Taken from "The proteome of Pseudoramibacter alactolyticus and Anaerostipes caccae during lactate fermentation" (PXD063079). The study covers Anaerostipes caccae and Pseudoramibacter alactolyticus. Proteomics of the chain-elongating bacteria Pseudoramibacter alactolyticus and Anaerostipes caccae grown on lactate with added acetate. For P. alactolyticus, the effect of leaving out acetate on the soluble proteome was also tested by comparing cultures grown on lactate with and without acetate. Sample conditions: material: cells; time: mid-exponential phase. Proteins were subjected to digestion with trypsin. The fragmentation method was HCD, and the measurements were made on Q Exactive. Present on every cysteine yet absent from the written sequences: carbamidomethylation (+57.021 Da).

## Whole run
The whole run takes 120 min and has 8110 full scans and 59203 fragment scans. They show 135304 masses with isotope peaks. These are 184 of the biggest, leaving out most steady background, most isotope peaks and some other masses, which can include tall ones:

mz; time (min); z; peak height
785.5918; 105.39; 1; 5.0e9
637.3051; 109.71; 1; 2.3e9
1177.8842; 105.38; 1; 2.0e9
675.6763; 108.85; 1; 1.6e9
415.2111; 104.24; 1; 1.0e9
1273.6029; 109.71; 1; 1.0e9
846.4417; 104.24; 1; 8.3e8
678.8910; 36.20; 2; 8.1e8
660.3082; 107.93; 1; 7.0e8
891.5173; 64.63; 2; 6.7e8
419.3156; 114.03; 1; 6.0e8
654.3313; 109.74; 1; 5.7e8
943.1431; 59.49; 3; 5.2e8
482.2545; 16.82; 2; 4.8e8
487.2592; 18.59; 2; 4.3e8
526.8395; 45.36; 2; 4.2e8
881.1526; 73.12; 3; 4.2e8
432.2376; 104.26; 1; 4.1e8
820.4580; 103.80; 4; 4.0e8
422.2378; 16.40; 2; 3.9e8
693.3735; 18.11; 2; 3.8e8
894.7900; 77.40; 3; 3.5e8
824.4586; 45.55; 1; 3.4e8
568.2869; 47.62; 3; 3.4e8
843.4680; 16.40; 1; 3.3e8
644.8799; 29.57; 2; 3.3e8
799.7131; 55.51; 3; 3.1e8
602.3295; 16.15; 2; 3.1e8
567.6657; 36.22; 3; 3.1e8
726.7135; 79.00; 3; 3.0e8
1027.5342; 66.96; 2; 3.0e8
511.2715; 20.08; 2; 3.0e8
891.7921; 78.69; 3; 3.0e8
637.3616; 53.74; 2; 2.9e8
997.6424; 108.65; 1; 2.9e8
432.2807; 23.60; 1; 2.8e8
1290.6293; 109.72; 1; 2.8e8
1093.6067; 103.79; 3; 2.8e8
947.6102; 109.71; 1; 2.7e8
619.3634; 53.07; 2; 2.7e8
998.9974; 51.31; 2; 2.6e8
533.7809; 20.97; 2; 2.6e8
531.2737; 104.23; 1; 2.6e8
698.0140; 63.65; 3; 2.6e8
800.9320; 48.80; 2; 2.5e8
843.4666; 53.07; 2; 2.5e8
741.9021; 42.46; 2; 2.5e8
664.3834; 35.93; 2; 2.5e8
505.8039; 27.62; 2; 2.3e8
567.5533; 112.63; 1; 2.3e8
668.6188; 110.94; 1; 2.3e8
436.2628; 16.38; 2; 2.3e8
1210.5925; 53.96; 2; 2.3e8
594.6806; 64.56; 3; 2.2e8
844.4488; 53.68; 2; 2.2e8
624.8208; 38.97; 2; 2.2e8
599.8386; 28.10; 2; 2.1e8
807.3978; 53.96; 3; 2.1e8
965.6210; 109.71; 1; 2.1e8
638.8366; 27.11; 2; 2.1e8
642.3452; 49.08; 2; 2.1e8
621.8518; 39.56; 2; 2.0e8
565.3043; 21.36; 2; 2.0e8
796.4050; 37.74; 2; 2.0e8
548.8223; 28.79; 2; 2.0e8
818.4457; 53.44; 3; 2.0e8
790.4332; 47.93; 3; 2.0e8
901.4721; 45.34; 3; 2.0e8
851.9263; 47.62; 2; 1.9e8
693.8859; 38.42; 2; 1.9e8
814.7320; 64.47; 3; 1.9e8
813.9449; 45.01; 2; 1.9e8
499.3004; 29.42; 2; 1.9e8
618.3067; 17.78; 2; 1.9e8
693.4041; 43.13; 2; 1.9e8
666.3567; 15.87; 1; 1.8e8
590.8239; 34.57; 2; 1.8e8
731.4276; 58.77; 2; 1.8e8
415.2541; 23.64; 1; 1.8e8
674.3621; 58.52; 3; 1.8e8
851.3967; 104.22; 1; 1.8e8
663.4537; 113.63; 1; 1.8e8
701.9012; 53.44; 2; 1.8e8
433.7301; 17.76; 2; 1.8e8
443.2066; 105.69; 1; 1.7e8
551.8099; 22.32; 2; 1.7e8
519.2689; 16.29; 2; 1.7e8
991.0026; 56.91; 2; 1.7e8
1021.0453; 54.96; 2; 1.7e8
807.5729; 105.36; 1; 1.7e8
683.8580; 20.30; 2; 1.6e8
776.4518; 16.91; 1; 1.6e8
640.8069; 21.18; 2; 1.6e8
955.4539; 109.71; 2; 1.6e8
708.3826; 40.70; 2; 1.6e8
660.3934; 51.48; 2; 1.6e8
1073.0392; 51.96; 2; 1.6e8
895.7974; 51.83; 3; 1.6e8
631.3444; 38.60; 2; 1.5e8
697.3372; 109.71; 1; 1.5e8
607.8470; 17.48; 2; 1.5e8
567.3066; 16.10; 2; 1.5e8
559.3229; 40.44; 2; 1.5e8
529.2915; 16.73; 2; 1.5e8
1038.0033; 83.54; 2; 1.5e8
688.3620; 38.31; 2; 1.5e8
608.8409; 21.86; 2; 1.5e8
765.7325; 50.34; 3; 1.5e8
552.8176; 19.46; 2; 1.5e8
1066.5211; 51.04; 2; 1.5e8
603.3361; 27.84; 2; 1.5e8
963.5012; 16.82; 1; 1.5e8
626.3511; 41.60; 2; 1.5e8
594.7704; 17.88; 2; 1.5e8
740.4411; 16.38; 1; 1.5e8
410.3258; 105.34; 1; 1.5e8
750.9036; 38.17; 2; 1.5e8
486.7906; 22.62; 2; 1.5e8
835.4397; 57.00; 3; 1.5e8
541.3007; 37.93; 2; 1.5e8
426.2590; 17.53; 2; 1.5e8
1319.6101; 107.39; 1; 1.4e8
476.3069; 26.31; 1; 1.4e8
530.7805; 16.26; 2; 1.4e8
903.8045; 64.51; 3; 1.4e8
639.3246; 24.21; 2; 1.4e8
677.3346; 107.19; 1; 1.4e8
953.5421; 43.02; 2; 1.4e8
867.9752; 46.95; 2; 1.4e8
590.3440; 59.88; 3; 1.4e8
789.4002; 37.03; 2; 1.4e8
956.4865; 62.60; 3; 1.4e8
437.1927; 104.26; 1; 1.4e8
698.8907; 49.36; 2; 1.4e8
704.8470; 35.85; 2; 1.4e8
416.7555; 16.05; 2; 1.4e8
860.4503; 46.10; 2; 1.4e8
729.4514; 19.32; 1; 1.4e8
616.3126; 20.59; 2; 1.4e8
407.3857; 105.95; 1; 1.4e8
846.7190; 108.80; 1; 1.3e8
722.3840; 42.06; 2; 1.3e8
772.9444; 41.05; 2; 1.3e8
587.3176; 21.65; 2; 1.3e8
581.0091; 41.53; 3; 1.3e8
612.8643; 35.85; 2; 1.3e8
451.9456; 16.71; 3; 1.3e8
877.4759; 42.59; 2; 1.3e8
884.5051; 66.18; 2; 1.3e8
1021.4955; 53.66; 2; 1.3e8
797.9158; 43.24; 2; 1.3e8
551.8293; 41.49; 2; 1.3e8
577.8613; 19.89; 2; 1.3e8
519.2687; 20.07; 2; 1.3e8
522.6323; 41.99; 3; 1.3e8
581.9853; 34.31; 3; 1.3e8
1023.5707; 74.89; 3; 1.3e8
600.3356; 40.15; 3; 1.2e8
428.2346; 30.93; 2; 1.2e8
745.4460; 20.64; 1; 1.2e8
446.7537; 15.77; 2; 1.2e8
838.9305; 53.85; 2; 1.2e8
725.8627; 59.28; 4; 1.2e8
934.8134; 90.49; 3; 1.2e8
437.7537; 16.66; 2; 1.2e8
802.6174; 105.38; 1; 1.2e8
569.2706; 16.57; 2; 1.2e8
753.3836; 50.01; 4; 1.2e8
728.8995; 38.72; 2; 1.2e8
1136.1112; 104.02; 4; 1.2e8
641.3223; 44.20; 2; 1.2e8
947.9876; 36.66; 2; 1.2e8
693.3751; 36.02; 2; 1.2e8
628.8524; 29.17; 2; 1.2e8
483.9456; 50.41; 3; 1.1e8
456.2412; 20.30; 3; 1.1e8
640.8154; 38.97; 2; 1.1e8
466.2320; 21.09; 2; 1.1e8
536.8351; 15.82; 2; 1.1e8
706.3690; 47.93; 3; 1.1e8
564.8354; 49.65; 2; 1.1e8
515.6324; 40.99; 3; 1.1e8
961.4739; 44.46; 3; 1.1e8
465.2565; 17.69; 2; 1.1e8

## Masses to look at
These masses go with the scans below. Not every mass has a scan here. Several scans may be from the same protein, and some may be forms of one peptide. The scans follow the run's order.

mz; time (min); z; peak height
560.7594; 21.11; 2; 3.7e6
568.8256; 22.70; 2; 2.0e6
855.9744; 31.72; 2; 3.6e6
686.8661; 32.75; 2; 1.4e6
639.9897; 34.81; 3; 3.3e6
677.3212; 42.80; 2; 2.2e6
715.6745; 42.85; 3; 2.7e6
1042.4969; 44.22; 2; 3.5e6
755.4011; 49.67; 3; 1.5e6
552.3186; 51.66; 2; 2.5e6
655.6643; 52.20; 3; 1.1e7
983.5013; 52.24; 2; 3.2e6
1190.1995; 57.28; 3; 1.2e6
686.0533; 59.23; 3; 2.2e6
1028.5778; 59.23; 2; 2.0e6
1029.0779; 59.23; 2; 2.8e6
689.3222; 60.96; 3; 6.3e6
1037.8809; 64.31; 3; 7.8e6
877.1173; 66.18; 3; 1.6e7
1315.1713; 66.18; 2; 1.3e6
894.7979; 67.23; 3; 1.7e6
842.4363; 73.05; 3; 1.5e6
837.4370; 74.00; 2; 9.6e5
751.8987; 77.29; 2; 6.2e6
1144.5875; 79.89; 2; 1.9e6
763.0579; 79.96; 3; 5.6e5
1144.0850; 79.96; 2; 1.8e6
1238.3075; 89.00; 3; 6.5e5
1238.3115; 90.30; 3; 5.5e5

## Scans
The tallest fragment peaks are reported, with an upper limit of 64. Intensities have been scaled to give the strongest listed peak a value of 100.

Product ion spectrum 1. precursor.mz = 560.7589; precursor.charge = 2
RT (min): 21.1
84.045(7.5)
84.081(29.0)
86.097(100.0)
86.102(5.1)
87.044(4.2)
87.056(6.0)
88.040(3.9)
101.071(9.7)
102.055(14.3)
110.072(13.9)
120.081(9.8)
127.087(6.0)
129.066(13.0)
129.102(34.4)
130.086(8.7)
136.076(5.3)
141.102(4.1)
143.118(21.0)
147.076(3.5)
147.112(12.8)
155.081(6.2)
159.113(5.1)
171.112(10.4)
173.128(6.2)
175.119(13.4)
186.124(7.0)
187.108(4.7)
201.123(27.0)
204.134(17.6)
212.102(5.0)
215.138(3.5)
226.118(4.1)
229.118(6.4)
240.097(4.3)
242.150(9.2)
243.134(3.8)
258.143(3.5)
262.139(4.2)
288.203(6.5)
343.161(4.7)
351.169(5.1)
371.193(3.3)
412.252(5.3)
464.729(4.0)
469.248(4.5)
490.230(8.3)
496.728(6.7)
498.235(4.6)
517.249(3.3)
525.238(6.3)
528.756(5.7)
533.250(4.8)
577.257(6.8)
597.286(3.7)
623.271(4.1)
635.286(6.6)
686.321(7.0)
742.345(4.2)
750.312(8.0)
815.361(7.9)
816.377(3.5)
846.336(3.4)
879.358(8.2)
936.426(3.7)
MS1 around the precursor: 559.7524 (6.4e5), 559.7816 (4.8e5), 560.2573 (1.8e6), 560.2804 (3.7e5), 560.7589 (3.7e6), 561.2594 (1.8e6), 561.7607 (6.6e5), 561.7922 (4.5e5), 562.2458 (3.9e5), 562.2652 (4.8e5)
Peak annotations:
y1 147.112
y2 204.134
y3 351.169
y4 498.235
y5 635.286
y6 750.312
y7 879.358
y8(2+) 496.728
y9(2+) 525.238
b2 129.066
b3 242.150
b4 371.193
b6 623.271
y1-18 129.102
y1-17 130.086
y2-18 186.124
y2-17 187.108
y6-64 686.321
y7-64 815.361
y8-64(2+) 464.729
a2 101.071
prec-64(2+) 528.756
internal GL-28 143.118
internal GL 171.112
internal LE-28 215.138
internal LE 243.134
Imm-E-18 84.045
Imm-K-17 84.081
Imm-L/I 86.097
Imm-D 88.040
Imm-E 102.055
Imm-H 110.072
Imm-F 120.081
Likeliest peptide: AGLEDHFM(+15.99)GK (firm)

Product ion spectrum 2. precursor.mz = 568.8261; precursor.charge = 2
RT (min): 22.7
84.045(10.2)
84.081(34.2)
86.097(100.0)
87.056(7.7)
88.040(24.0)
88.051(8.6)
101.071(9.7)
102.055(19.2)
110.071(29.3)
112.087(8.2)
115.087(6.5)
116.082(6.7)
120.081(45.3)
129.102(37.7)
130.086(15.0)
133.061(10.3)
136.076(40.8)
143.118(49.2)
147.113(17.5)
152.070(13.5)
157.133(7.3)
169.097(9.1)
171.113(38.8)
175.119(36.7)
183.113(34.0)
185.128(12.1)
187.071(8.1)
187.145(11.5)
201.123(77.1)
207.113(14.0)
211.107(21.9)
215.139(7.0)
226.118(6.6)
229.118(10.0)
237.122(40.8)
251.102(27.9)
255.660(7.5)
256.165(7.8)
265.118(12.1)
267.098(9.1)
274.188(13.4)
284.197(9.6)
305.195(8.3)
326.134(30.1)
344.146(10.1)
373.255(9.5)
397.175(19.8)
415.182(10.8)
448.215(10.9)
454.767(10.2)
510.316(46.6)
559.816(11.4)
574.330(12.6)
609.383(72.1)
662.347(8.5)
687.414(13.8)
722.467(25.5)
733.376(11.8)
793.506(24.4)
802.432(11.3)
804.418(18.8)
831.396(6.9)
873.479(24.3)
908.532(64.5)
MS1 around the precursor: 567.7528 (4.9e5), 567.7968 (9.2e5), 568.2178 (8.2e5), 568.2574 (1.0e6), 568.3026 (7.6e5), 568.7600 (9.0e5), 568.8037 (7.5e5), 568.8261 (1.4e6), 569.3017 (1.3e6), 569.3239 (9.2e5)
Peak annotations:
y1 175.119
y2 274.188
y3 373.255
y4 510.316
y5 609.383
y5(2+) 305.195
y6 722.467
y7 793.506
y8 908.532
y8(2+) 454.767
b2 229.118
b3 344.146
b4 415.182
b2-18 211.107
b3-18 326.134
b4-18 397.175
a1 102.055
a2 201.123
prec-18(2+) 559.816
internal AI-28 157.133
internal AI 185.128
internal DA 187.071
internal AIV 284.197
Imm-E-18 84.045
Imm-L/I 86.097
Imm-D 88.040
Imm-H 110.071
Imm-R-17 112.087
Likeliest peptide: EVDAIVHVVR (firm)

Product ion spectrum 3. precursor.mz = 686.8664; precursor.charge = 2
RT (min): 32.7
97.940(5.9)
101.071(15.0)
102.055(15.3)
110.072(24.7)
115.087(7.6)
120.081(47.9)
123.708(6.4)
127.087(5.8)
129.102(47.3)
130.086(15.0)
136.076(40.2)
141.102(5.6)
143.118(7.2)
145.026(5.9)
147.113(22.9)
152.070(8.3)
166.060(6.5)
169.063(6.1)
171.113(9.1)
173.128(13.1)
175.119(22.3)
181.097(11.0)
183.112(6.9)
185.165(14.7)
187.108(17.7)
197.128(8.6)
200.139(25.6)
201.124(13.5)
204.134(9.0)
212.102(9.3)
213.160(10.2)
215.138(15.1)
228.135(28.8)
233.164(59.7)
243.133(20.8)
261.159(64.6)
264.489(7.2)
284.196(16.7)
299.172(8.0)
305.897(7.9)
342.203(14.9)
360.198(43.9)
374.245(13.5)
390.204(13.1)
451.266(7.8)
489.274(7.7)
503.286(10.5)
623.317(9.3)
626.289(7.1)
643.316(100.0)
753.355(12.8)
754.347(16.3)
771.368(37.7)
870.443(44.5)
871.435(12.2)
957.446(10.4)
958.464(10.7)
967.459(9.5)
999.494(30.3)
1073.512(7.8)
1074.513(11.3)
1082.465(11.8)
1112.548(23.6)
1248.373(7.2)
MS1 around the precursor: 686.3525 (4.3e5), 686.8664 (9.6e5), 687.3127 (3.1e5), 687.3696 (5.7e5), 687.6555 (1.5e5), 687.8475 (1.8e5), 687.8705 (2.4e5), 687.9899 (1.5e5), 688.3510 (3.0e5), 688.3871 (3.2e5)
Peak annotations:
y1 175.119
y3 360.198
y6 643.316
y7 771.368
y8 870.443
y9 999.494
b2 261.159
b3 374.245
b4 503.286
y6-17 626.289
y7-18 753.355
y7-17 754.347
a2 233.164
internal VQ-28 200.139
internal LE-28 215.138
internal VQ 228.135
internal LE 243.133
internal LEV 342.203
internal FLE 390.204
internal FLEV 489.274
Imm-Q 101.071
Imm-E 102.055
Imm-F 120.081
Likeliest peptide: LFLEVQPADGQR (firm)

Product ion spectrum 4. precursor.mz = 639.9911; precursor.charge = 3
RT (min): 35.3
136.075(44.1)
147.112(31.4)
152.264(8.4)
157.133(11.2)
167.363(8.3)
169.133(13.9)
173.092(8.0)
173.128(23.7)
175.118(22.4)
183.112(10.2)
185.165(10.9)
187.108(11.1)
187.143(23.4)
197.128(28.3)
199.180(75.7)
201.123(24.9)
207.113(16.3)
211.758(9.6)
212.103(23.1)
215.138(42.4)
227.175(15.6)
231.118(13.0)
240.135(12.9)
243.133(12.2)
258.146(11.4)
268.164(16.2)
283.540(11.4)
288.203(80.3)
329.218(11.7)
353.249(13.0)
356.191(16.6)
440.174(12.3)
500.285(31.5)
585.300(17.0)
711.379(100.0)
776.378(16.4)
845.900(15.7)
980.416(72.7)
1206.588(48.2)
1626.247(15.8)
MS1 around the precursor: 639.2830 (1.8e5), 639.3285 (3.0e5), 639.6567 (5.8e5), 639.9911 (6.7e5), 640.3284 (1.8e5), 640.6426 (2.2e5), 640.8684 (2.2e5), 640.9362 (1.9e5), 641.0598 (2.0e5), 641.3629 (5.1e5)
Peak annotations:
y1 175.118
y2 288.203
y4 500.285
y6 711.379
y6(2+) 356.191
y14(2+) 845.900
b2 227.175
b10 1206.588
a2 199.180
internal PN 212.103
internal VM 231.118
Likeliest peptide: IIVMRDESFDPNPDLR at M+1 (good)

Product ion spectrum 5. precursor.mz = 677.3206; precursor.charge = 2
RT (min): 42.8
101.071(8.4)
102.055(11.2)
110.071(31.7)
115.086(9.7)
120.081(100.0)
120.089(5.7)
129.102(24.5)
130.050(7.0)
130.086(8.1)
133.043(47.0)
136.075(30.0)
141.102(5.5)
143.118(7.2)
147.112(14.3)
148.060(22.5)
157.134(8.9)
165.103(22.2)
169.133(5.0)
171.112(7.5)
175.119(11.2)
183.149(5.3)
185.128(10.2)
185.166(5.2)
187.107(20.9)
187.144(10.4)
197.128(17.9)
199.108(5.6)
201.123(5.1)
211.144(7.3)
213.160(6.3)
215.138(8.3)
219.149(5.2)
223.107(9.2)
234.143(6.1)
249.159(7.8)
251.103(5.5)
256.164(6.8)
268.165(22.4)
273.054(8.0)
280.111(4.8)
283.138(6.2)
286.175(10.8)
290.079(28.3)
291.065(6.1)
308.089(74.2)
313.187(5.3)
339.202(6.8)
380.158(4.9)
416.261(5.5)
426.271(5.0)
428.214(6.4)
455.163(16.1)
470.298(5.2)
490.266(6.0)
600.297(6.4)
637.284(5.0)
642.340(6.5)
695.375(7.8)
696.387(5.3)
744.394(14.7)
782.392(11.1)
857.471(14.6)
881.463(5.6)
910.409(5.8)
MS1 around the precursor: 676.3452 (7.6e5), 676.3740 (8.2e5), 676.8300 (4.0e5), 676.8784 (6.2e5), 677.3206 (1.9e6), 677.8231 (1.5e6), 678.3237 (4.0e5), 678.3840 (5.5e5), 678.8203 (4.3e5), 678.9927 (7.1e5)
Peak annotations:
y1 148.060
y2 308.089
y3 455.163
b2 215.138
b3 286.175
b5 470.298
b7 642.340
y1-18 130.050
y2-18 290.079
b2-18 197.128
b3-18 268.165
b8-18 695.375
b9-18 782.392
b10-18 881.463
a2 187.144
internal AL-28 157.134
internal AL 185.128
internal SV 187.107
internal ALA 256.164
internal ALAG 313.187
Imm-E 102.055
Imm-F 120.081
Imm-C(cam) 133.043
Likeliest peptide: LTALAGDASVFCE (good)

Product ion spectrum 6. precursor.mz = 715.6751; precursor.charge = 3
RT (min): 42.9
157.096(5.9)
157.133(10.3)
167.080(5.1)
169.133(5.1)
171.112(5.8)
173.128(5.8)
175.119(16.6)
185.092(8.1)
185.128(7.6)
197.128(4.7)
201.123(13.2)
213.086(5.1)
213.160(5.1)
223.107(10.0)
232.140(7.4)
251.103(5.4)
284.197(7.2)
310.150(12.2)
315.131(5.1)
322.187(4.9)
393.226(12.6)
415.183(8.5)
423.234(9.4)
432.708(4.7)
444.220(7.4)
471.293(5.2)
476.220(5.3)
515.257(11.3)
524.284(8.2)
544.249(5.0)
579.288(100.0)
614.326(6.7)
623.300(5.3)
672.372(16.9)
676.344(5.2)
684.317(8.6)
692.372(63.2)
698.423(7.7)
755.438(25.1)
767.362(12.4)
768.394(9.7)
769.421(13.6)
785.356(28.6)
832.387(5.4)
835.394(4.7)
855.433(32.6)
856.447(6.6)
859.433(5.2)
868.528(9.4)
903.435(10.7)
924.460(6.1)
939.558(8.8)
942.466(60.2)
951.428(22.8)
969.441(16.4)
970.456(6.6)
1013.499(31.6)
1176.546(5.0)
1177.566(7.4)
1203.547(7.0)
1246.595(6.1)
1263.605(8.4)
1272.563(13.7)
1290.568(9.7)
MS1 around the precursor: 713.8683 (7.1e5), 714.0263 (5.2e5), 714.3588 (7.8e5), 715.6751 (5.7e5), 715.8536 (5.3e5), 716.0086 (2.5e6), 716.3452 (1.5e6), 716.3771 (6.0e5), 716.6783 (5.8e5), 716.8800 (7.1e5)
Peak annotations:
y1 175.119
y2 322.187
y3 393.226
y5 579.288
y6 692.372
y7 855.433
y8 942.466
y9 1013.499
y10 1176.546
y11 1263.605
b3 310.150
b4 423.234
b5 524.284
b6 684.317
b7 785.356
b9 969.441
b11 1203.547
b12 1290.568
y8-18 924.460
y11-18(2+) 623.300
b7-18 767.362
b8-18(2+) 432.708
b9-18 951.428
b9-18(2+) 476.220
b12-18 1272.563
internal PS-28 157.096
internal PS-18 167.080
internal LG 171.112
internal PS 185.092
internal SY-28 223.107
internal SY 251.103
Likeliest peptide: ATHLTCTPSYASYLGEAFR (firm)

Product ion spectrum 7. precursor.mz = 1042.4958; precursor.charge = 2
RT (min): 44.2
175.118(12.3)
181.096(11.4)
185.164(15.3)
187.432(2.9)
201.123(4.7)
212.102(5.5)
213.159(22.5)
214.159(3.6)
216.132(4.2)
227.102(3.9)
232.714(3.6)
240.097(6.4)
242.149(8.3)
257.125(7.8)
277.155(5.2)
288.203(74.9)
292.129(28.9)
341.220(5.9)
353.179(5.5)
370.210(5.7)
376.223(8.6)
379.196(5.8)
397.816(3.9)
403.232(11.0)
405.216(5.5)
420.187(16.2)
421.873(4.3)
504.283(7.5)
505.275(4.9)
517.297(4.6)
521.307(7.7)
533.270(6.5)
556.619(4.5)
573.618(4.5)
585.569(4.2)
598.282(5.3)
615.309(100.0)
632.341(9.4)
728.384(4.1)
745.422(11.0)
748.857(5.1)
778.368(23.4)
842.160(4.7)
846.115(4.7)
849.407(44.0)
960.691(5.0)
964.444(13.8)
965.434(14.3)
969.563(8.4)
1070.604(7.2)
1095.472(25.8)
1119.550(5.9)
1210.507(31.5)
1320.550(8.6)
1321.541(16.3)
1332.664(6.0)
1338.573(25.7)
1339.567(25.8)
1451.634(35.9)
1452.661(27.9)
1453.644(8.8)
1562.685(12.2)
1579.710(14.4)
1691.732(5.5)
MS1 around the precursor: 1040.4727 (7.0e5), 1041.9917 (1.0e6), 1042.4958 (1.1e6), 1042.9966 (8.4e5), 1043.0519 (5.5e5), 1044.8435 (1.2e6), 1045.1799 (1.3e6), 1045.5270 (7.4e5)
Peak annotations:
y1 175.118
y2 288.203
y3 403.232
y5 615.309
y6 778.368
y7 849.407
y8 964.444
y9 1095.472
y10 1210.507
y11 1338.573
y12 1451.634
y13 1579.710
b2 213.159
b3 376.223
b4 504.283
b5 632.341
b6 745.422
b9 1119.550
y5-17 598.282
y11-18 1320.550
y11-17 1321.541
y13-17 1562.685
b6-17 728.384
a2 185.164
internal QL 242.149
internal QQ 257.125
internal LY 277.155
internal YQ 292.129
internal QQL 370.210
internal LYQ 405.216
internal YQQ 420.187
internal LYQQ 533.270
y11 13C 1339.567
Likeliest peptide: VLYQQLQDMDAYPDDIR at M+1 (firm)

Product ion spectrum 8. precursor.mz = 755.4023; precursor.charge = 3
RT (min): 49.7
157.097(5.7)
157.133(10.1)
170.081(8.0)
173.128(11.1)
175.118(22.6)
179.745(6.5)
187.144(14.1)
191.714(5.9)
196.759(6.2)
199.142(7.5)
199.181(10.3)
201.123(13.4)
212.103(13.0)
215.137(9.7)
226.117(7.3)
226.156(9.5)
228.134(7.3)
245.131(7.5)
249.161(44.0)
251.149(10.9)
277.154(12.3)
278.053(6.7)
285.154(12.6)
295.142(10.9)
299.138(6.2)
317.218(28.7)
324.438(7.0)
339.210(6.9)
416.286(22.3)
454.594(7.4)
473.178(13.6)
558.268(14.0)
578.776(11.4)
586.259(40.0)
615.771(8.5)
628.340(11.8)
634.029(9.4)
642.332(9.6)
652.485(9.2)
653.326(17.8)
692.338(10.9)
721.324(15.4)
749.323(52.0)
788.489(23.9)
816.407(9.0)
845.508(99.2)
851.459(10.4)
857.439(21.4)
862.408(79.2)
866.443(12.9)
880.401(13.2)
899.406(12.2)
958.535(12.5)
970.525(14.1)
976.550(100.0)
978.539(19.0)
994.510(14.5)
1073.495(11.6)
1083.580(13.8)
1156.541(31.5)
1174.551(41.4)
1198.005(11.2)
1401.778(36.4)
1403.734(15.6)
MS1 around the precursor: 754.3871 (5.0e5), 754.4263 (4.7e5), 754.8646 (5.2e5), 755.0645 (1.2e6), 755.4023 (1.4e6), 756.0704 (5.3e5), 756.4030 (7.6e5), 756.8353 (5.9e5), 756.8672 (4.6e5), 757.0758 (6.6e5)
Peak annotations:
y3 317.218
y4 416.286
y8 788.489
y9 845.508
y10 976.550
y14 1401.778
b2 277.154
b6 749.323
b7 862.408
b9 1073.495
b10 1174.551
y10-18 958.535
b10-18 1156.541
b10-18(2+) 578.776
a2 249.161
a6 721.324
internal VG 157.097
internal TI-28 187.144
internal PN 212.103
internal TI 215.137
internal IM 245.131
internal HI 251.149
internal GYDH 473.178
Likeliest peptide: IYGYDHIPNTIMGGTTLVGLK at M+1 (firm)

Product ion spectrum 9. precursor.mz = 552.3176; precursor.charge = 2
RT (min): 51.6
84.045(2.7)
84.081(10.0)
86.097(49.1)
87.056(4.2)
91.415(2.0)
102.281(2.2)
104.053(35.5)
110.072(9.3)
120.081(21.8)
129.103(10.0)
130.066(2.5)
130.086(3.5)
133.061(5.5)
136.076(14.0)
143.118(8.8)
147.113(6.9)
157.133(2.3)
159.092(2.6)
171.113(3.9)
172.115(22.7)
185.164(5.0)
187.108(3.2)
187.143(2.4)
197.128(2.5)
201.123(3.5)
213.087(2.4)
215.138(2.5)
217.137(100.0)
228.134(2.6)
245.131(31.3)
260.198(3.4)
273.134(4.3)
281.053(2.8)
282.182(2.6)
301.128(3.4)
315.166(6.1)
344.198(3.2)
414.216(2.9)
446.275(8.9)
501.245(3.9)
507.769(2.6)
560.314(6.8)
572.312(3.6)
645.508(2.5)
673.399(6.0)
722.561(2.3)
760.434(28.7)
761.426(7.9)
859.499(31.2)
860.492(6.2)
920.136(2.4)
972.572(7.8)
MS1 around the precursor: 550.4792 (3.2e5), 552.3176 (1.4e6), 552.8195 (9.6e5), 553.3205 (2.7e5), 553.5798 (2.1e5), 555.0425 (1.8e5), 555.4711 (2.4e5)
Peak annotations:
y1 147.113
y2 260.198
y3 446.275
y4 560.314
y5 673.399
y6 760.434
y7 859.499
y8 972.572
b2 245.131
b3 344.198
y1-18 129.103
y1-17 130.086
a2 217.137
internal VS 187.108
internal SL 201.123
internal LN 228.134
internal NW-28 273.134
internal NW 301.128
internal SLN 315.166
internal SLNW 501.245
Imm-K-17 84.081
Imm-L/I 86.097
Imm-N 87.056
Imm-M 104.053
Imm-W 159.092
Likeliest peptide: MLVSLNWLK (firm)

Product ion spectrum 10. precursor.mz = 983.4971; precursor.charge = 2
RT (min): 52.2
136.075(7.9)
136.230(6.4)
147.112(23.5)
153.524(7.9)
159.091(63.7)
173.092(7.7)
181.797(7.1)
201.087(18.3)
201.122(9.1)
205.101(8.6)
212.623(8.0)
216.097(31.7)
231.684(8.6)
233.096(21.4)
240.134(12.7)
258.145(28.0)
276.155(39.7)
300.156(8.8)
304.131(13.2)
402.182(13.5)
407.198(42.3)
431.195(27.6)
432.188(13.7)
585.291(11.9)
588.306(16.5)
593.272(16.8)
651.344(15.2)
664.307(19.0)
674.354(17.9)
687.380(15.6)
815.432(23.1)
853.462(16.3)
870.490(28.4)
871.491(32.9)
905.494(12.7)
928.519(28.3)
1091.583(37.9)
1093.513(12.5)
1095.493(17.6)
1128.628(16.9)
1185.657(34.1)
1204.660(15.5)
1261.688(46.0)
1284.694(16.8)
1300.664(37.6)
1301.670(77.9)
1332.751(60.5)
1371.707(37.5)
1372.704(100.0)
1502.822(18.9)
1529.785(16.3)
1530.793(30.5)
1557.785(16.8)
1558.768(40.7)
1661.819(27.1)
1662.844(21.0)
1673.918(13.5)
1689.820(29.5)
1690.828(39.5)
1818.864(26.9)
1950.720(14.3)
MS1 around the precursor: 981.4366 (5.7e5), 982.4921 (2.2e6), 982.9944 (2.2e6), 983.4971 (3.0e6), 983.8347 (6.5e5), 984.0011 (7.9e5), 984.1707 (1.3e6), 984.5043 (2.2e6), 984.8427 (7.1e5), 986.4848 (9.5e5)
Peak annotations:
y1 147.112
y2 276.155
y3 407.198
y4 593.272
y5 664.307
b2 201.087
b6 674.354
b8 870.490
b11 1185.657
b12 1300.664
b13 1371.707
b14 1557.785
y2-18 258.145
b8-17 853.462
a2 173.092
a14 1529.785
internal PAFD 431.195
Imm-W 159.091
b8 13C 871.491
b12 13C 1301.670
b13 13C 1372.704
a14 13C 1530.793
Likeliest peptide: EAFGLRPVPAFDAWMEK at M+2 (firm)

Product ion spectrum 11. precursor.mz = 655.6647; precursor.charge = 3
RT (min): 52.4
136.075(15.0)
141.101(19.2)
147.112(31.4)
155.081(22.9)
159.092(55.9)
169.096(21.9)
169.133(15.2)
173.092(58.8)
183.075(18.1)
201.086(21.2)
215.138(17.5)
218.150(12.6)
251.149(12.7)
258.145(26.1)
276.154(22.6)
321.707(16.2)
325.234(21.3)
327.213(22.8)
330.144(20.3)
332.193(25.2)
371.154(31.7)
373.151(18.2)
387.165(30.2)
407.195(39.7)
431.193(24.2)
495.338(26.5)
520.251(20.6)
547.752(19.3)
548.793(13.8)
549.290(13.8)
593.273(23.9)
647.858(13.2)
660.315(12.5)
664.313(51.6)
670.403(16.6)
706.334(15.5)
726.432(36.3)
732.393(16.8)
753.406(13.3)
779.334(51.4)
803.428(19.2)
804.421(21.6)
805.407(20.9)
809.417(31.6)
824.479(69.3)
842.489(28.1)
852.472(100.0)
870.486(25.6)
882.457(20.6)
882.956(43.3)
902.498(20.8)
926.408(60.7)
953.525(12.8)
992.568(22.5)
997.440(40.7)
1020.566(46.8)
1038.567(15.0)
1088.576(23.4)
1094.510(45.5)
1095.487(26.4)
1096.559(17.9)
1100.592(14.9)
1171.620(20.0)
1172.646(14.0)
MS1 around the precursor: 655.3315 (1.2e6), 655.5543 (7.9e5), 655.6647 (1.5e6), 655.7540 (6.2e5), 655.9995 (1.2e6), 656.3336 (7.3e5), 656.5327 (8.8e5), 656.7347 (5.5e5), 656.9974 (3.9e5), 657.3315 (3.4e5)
Peak annotations:
y1 147.112
y2 276.154
y3 407.195
y4 593.273
y5 664.313
y6 779.334
y7 926.408
y8 997.440
y9 1094.510
y9(2+) 547.752
y15(2+) 882.457
b2 201.086
b8 870.486
b10 1038.567
y2-18 258.145
b2-18 183.075
b3-18 330.144
b4-18 387.165
b7-18 753.406
b8-18 852.472
b10-18 1020.566
a2 173.092
a8 842.489
internal PA-28 141.101
internal PA 169.096
internal GLR 327.213
internal DAW 373.151
internal PAFD 431.193
Imm-W 159.092
y15(2+) 13C 882.956
Likeliest peptide: EAFGLRPVPAFDAWMEK at M+1 (firm)

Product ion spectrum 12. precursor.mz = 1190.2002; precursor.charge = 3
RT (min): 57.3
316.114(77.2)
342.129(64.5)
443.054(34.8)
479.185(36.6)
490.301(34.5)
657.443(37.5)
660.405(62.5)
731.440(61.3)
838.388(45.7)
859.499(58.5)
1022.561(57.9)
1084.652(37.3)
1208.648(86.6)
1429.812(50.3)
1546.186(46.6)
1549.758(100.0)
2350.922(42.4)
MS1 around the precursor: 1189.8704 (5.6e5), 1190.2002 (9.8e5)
Peak annotations:
y4 490.301
y6 660.405
y7 731.440
y8 859.499
y9 1022.561
y10 1208.648
y13 1549.758
b3 316.114
b4 479.185
internal DPE 342.129
Likeliest peptide: ADEYPVYQPHN(+0.98)GWSEQDPEDWYQAAVTTIR at M+2 (fair)

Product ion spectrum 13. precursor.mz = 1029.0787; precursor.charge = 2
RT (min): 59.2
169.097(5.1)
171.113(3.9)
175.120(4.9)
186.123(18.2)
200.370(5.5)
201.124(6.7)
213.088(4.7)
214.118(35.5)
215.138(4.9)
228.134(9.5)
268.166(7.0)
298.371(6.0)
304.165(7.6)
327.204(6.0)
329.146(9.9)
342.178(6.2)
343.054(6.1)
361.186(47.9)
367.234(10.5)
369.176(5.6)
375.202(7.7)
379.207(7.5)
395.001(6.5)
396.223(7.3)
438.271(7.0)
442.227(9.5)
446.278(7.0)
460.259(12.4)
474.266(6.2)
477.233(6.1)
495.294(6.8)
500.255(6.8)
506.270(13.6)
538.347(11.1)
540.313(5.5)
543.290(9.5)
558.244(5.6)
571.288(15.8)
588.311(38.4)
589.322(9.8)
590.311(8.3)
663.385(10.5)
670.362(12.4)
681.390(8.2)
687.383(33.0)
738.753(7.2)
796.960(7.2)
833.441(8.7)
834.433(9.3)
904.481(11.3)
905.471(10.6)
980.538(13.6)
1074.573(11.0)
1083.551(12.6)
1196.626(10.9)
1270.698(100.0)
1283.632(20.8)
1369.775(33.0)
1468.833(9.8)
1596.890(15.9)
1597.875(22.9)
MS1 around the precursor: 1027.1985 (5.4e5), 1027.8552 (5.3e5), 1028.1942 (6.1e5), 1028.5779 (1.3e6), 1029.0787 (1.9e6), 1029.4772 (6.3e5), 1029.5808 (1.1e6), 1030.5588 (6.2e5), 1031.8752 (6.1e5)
Peak annotations:
y5 477.233
y6 590.311
y9 833.441
y10 904.481
y12 1074.573
y14 1270.698
y15 1369.775
y16 1468.833
y18 1596.890
b2 214.118
b3 361.186
b4 460.259
b6 588.311
b7 687.383
b5-17 500.255
b6-17 571.288
b7-17 670.362
a2 186.123
internal AV 171.113
internal VGA 228.134
internal PVA 268.166
internal FVG 304.165
internal VGAV 327.204
internal AVVP 367.234
internal FVGA 375.202
internal PVAVA 438.271
internal PVAVAG 495.294
Likeliest peptide: NVFVGAVVPVAVAGSVIADGSK at M+1 (firm)

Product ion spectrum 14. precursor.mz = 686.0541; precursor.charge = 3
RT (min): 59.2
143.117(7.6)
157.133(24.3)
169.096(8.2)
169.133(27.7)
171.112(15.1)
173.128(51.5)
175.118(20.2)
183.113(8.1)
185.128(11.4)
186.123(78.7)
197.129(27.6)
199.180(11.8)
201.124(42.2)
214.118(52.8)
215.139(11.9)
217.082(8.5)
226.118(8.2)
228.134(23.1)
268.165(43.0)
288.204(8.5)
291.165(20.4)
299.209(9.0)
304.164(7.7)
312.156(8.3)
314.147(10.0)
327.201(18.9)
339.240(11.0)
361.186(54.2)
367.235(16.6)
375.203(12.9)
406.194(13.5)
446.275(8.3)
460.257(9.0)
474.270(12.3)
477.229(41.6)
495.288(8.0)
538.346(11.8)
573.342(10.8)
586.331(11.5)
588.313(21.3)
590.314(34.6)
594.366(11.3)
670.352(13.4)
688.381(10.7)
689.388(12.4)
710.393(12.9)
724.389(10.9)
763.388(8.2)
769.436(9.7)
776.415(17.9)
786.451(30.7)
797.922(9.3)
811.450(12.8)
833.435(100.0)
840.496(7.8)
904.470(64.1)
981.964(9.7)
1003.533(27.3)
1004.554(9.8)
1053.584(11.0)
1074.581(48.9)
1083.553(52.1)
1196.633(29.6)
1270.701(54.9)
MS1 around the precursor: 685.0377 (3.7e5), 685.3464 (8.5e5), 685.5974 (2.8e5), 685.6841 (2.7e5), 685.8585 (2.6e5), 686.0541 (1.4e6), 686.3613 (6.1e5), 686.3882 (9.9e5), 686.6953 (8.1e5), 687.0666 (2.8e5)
Peak annotations:
y3 291.165
y4 406.194
y5 477.229
y6 590.314
y7 689.388
y8 776.415
y9 833.435
y10 904.470
y11 1003.533
y12 1074.581
y14 1270.701
b2 214.118
b3 361.186
b4 460.257
b6 588.313
b8 786.451
b7-17 670.352
a2 186.123
internal AV-28 143.117
internal IA-28 157.133
internal VP-28 169.133
internal AV 171.112
internal IA 185.128
internal VP 197.129
internal VGA 228.134
internal PVA 268.165
internal FVG 304.164
internal VGAV 327.201
internal AVVP 367.235
internal FVGA 375.203
internal PVAVAG 495.288
Likeliest peptide: NVFVGAVVPVAVAGSVIADGSK (firm)

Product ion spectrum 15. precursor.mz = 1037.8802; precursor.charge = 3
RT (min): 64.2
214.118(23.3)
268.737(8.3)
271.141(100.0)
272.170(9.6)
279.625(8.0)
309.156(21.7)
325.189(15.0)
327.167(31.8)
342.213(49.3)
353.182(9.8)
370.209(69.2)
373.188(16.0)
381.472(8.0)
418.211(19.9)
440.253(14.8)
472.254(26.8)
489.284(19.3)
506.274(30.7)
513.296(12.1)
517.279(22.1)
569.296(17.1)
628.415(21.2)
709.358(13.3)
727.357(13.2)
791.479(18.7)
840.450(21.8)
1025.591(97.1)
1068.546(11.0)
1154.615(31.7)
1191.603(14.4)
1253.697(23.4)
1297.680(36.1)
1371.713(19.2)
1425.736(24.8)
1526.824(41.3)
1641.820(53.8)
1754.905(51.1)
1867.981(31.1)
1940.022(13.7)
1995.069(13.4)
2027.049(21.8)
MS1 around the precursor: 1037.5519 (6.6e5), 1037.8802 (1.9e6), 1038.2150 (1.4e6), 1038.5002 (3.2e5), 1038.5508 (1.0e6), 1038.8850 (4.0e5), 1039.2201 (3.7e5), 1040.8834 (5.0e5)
Peak annotations:
y5 628.415
y6 791.479
y8 1025.591
y8(2+) 513.296
y9 1154.615
y10 1253.697
y12 1425.736
y13 1526.824
y14 1641.820
y15 1754.905
y16 1867.981
y23(2+) 1297.680
b3 271.141
b4 370.209
b5 517.279
y9-17(2+) 569.296
b4-17 353.182
b10-17 1068.546
a4 342.213
a5 489.284
internal VN 214.118
internal PTQ-18 309.156
internal PTQ 327.167
internal PTQI 440.253
Likeliest peptide: GVNVFPTQIESALLDTGDVEPHYQLIVR at M+1 (good)

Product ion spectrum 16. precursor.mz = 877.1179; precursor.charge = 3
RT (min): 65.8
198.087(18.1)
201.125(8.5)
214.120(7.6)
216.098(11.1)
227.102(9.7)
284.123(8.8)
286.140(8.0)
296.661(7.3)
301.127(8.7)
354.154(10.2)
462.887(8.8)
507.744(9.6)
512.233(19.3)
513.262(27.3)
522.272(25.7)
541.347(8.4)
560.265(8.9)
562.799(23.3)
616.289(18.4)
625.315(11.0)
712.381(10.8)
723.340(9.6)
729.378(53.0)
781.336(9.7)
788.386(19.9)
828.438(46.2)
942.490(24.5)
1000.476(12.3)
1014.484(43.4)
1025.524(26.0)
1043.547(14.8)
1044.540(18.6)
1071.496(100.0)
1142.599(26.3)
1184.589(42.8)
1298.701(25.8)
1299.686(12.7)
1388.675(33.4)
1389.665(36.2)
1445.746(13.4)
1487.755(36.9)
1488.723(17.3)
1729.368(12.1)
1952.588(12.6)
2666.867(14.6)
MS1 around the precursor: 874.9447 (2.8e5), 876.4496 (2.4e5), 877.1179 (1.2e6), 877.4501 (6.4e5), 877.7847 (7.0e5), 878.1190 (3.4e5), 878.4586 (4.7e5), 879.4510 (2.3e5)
Peak annotations:
y4 512.233
y5 625.315
y6 788.386
y8 1014.484
y8(2+) 507.744
y9 1071.496
y10 1184.589
y12 1388.675
y13 1487.755
b2 301.127
b5 616.289
b6 729.378
b7 828.438
b8 942.490
b9 1043.547
b9(2+) 522.272
b10 1142.599
b12 1298.701
b13 1445.746
b3-18 354.154
b9-18 1025.524
b9-18(2+) 513.262
b10-18(2+) 562.799
internal NT-18 198.087
internal TV 201.125
internal VN 214.120
internal NT 216.098
internal PE 227.102
internal GPE 284.123
Likeliest peptide: HYAPFLVNTVVGFIGPEYLYDSK (firm)

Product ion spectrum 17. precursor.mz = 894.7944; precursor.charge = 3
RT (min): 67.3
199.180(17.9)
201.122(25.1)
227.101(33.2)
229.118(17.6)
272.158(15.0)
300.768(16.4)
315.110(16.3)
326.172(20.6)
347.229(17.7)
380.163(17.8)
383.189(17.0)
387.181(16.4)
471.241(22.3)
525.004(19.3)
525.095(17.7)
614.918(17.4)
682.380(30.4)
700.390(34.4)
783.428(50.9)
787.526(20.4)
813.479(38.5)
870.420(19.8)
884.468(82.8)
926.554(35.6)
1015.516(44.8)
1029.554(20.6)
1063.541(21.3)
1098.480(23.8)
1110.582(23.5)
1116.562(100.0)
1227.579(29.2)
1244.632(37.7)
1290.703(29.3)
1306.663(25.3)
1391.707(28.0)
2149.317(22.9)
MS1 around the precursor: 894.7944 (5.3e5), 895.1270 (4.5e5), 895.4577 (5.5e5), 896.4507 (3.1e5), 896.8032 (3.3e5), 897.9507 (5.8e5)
Peak annotations:
y3 347.229
y6 682.380
y7 783.428
y8 884.468
y9 1015.516
y10 1116.562
y11 1244.632
y12 1391.707
b6 700.390
b7 813.479
b8 926.554
b12 1290.703
y11-17 1227.579
internal SL 201.122
internal DL 229.118
Likeliest peptide: TKIEDLLIGSGYFQTMTTSFTSLK at M+1 (good)

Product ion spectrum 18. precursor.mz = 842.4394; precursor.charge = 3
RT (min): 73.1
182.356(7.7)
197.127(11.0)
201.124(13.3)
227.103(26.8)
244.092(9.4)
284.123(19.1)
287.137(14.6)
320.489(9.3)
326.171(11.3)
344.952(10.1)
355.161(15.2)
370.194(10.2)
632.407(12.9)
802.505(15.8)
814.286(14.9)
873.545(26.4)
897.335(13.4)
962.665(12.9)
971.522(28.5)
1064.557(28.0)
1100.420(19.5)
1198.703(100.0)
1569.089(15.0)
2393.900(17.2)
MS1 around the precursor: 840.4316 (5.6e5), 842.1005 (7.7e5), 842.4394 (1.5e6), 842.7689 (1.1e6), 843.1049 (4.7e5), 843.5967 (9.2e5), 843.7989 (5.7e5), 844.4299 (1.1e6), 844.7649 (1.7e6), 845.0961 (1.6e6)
Peak annotations:
y6 632.407
y8 802.505
y9 873.545
y12 1198.703
b7 814.286
b10 1100.420
b8-18 897.335
internal PE 227.103
internal TGQ 287.137
internal PEV 326.171
Likeliest peptide: M(+15.99)YESTDATGQLLPEVAGLLGLTTK at M+1 (good)

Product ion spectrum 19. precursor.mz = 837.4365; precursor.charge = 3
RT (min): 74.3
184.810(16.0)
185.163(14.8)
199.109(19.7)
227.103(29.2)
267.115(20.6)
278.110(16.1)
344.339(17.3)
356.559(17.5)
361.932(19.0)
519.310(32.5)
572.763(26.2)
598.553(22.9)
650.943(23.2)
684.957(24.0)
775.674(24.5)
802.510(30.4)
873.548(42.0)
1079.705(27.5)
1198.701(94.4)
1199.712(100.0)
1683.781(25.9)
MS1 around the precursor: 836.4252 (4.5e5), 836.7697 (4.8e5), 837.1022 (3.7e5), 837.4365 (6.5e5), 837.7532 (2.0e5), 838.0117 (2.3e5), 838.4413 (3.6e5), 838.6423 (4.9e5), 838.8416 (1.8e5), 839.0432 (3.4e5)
Peak annotations:
y5 519.310
y8 802.510
y9 873.548
y12 1198.701
a2 267.115
y12 13C 1199.712
Likeliest peptide: MYESTDATGQLLPEVAGLLGLTTK at M+2 (tentative)

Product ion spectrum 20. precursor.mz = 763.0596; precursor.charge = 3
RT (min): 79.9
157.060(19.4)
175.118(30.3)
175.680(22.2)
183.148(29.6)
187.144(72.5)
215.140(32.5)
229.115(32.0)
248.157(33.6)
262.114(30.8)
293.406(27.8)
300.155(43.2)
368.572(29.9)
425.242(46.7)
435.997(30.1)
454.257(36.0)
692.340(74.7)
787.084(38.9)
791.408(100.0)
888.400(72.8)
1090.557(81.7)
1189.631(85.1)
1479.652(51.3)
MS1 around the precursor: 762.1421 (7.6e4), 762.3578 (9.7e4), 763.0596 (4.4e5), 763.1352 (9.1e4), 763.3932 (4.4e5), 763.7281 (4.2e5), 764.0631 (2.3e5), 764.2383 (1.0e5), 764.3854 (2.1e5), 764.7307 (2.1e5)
Peak annotations:
y2 248.157
y6 692.340
y7 791.408
y10 1090.557
y11 1189.631
b2 215.140
b8 888.400
a2 187.144
internal DI 229.115
internal DAI 300.155
Likeliest peptide: TLTDDDINPIVDAIVSDLETK (good)

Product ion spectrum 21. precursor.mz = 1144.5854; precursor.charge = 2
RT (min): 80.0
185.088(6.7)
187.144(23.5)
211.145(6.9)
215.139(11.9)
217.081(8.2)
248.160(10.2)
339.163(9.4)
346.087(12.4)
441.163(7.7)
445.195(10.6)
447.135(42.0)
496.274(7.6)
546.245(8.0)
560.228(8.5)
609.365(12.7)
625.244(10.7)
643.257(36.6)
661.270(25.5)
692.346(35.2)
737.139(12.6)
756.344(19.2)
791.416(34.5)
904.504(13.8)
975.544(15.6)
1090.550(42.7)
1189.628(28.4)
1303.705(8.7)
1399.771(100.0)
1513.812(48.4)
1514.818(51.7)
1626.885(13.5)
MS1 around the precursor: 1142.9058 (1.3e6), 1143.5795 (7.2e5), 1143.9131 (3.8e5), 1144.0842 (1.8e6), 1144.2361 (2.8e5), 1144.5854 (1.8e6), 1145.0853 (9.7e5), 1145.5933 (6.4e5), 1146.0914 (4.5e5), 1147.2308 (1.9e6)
Peak annotations:
y2 248.160
y6 692.346
y7 791.416
y8 904.504
y9 975.544
y10 1090.550
y11 1189.628
y13 1399.771
y14 1513.812
y15 1626.885
b2 215.139
b5 546.245
b6 661.270
b6-18 643.257
b7-18 756.344
a2 187.144
internal PI 211.145
internal TD 217.081
internal DDD 346.087
internal LTDD 445.195
internal TDDD 447.135
internal PIVDA 496.274
internal PIVDAI 609.365
y14 13C 1514.818
Likeliest peptide: TLTDDDINPIVDAIVSDLETK at M+1 (firm)

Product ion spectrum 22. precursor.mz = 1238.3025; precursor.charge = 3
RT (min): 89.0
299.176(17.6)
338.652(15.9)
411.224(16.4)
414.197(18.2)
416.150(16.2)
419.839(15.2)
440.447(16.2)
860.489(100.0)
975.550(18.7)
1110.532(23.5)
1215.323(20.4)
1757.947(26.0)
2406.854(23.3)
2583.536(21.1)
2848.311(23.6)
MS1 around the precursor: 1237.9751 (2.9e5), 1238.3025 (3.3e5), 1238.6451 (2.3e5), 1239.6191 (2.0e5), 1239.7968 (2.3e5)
Peak annotations:
y7 860.489
y15 1757.947
b5 414.197
b11 1110.532
Likeliest peptide: EAAAALDEPIEPITLYQEAQ(+0.98)EIQDVLPIENFLK at M+1 (speculative); or EAAAALDEPIEPITLYQEAQEIQ(+0.98)DVLPIENFLK at M+1 (speculative); or EAAAALDEPIEPITLYQ(+0.98)EAQEIQDVLPIENFLK at M+1 (speculative); or EAAAALDEPIEPITLYQEAQEIQDVLPIENFLK at M+2 (speculative)
The extra dalton could be deamidation or an isotope peak.

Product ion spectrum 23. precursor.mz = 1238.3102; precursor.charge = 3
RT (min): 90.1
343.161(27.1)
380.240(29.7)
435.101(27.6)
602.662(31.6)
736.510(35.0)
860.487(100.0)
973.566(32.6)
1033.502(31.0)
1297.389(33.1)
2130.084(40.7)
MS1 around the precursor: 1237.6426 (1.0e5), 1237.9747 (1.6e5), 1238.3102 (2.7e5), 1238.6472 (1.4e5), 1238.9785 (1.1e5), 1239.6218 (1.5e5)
Peak annotations:
y7 860.487
y8 973.566
b4 343.161
Likeliest peptide: EAAAALDEPIEPITLYQEAQEIQDVLPIENFLK at M+2 (tentative)

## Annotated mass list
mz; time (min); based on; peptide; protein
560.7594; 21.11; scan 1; AGLEDHFM(+15.99)GK; eutB
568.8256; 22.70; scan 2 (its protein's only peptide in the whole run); EVDAIVHVVR; ychF (rests on one peptide)
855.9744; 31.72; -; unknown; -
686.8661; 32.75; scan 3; LFLEVQPADGQR; pheT
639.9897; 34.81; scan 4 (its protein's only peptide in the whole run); IIVMRDESFDPNPDLR at M+1; xylB (rests on one peptide)
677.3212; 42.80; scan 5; LTALAGDASVFCE; eutB
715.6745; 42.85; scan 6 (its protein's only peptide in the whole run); ATHLTCTPSYASYLGEAFR; Phenylacetate-coenzyme A ligase (E6MK37) (rests on one peptide)
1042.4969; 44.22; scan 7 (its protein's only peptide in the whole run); VLYQQLQDMDAYPDDIR at M+1; Flavin reductase like domain-containing protein (E6MDM6) (rests on one peptide)
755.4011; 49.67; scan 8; IYGYDHIPNTIMGGTTLVGLK at M+1; pheT
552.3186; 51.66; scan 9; MLVSLNWLK; pheT
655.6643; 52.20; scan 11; EAFGLRPVPAFDAWMEK at M+1; eutB
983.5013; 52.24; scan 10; EAFGLRPVPAFDAWMEK at M+2; eutB
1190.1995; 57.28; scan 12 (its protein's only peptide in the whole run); ADEYPVYQPHN(+0.98)GWSEQDPEDWYQAAVTTIR at M+2 (uncertain); xylB, if the peptide is right (rests on one peptide)
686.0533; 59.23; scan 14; NVFVGAVVPVAVAGSVIADGSK; pheT
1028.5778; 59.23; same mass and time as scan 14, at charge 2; NVFVGAVVPVAVAGSVIADGSK; pheT
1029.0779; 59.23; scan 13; NVFVGAVVPVAVAGSVIADGSK at M+1; pheT
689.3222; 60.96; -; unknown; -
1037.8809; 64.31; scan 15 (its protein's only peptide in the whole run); GVNVFPTQIESALLDTGDVEPHYQLIVR at M+1; Phenylacetate-coenzyme A ligase (E6MK37) (rests on one peptide)
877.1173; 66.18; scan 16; HYAPFLVNTVVGFIGPEYLYDSK; eutB
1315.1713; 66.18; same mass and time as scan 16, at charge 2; HYAPFLVNTVVGFIGPEYLYDSK; eutB
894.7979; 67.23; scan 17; TKIEDLLIGSGYFQTMTTSFTSLK at M+1; pheT
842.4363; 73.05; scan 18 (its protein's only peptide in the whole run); M(+15.99)YESTDATGQLLPEVAGLLGLTTK at M+1; xylB (rests on one peptide)
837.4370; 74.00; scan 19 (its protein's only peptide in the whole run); MYESTDATGQLLPEVAGLLGLTTK at M+2 (uncertain); xylB, if the peptide is right (rests on one peptide)
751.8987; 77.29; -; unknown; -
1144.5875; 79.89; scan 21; TLTDDDINPIVDAIVSDLETK at M+1; pheT
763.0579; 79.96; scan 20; TLTDDDINPIVDAIVSDLETK; pheT
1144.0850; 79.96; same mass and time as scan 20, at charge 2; TLTDDDINPIVDAIVSDLETK; pheT
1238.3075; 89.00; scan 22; EAAAALDEPIEPITLYQEAQ(+0.98)EIQDVLPIENFLK at M+1 (only a guess); pheT, if the peptide is right
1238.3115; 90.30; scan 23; EAAAALDEPIEPITLYQEAQEIQDVLPIENFLK at M+2 (uncertain); pheT, if the peptide is right

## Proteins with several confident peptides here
- Scans 1, 5, 10, 11 and 16: 4 peptides of Ethanolamine ammonia-lyase large subunit (eutB, E6MIA1). These scans cover residues 318-340, 345-354, 418-434 and 443-455 of its 455 residues.
- Scans 3, 8, 9, 13, 14, 17, 20 and 21: 6 peptides of Phenylalanine--tRNA ligase beta subunit (pheT, E6MEZ8). These scans cover residues 1-9, 82-103, 441-452, 477-497, 505-528 and 769-789 of its 797 residues. Scans 22 and 23 may belong here too.
- Scans 4 and 18: 2 peptides of Xylulose kinase (xylB, E6ME90). These scans cover residues 208-231 and 459-474 of its 501 residues. Scans 12 and 19 may belong here too.
- Scans 6 and 15: 2 peptides of Phenylacetate-coenzyme A ligase (HMP0721_2373, E6MK37). These scans cover residues 176-194 and 335-362 of its 433 residues.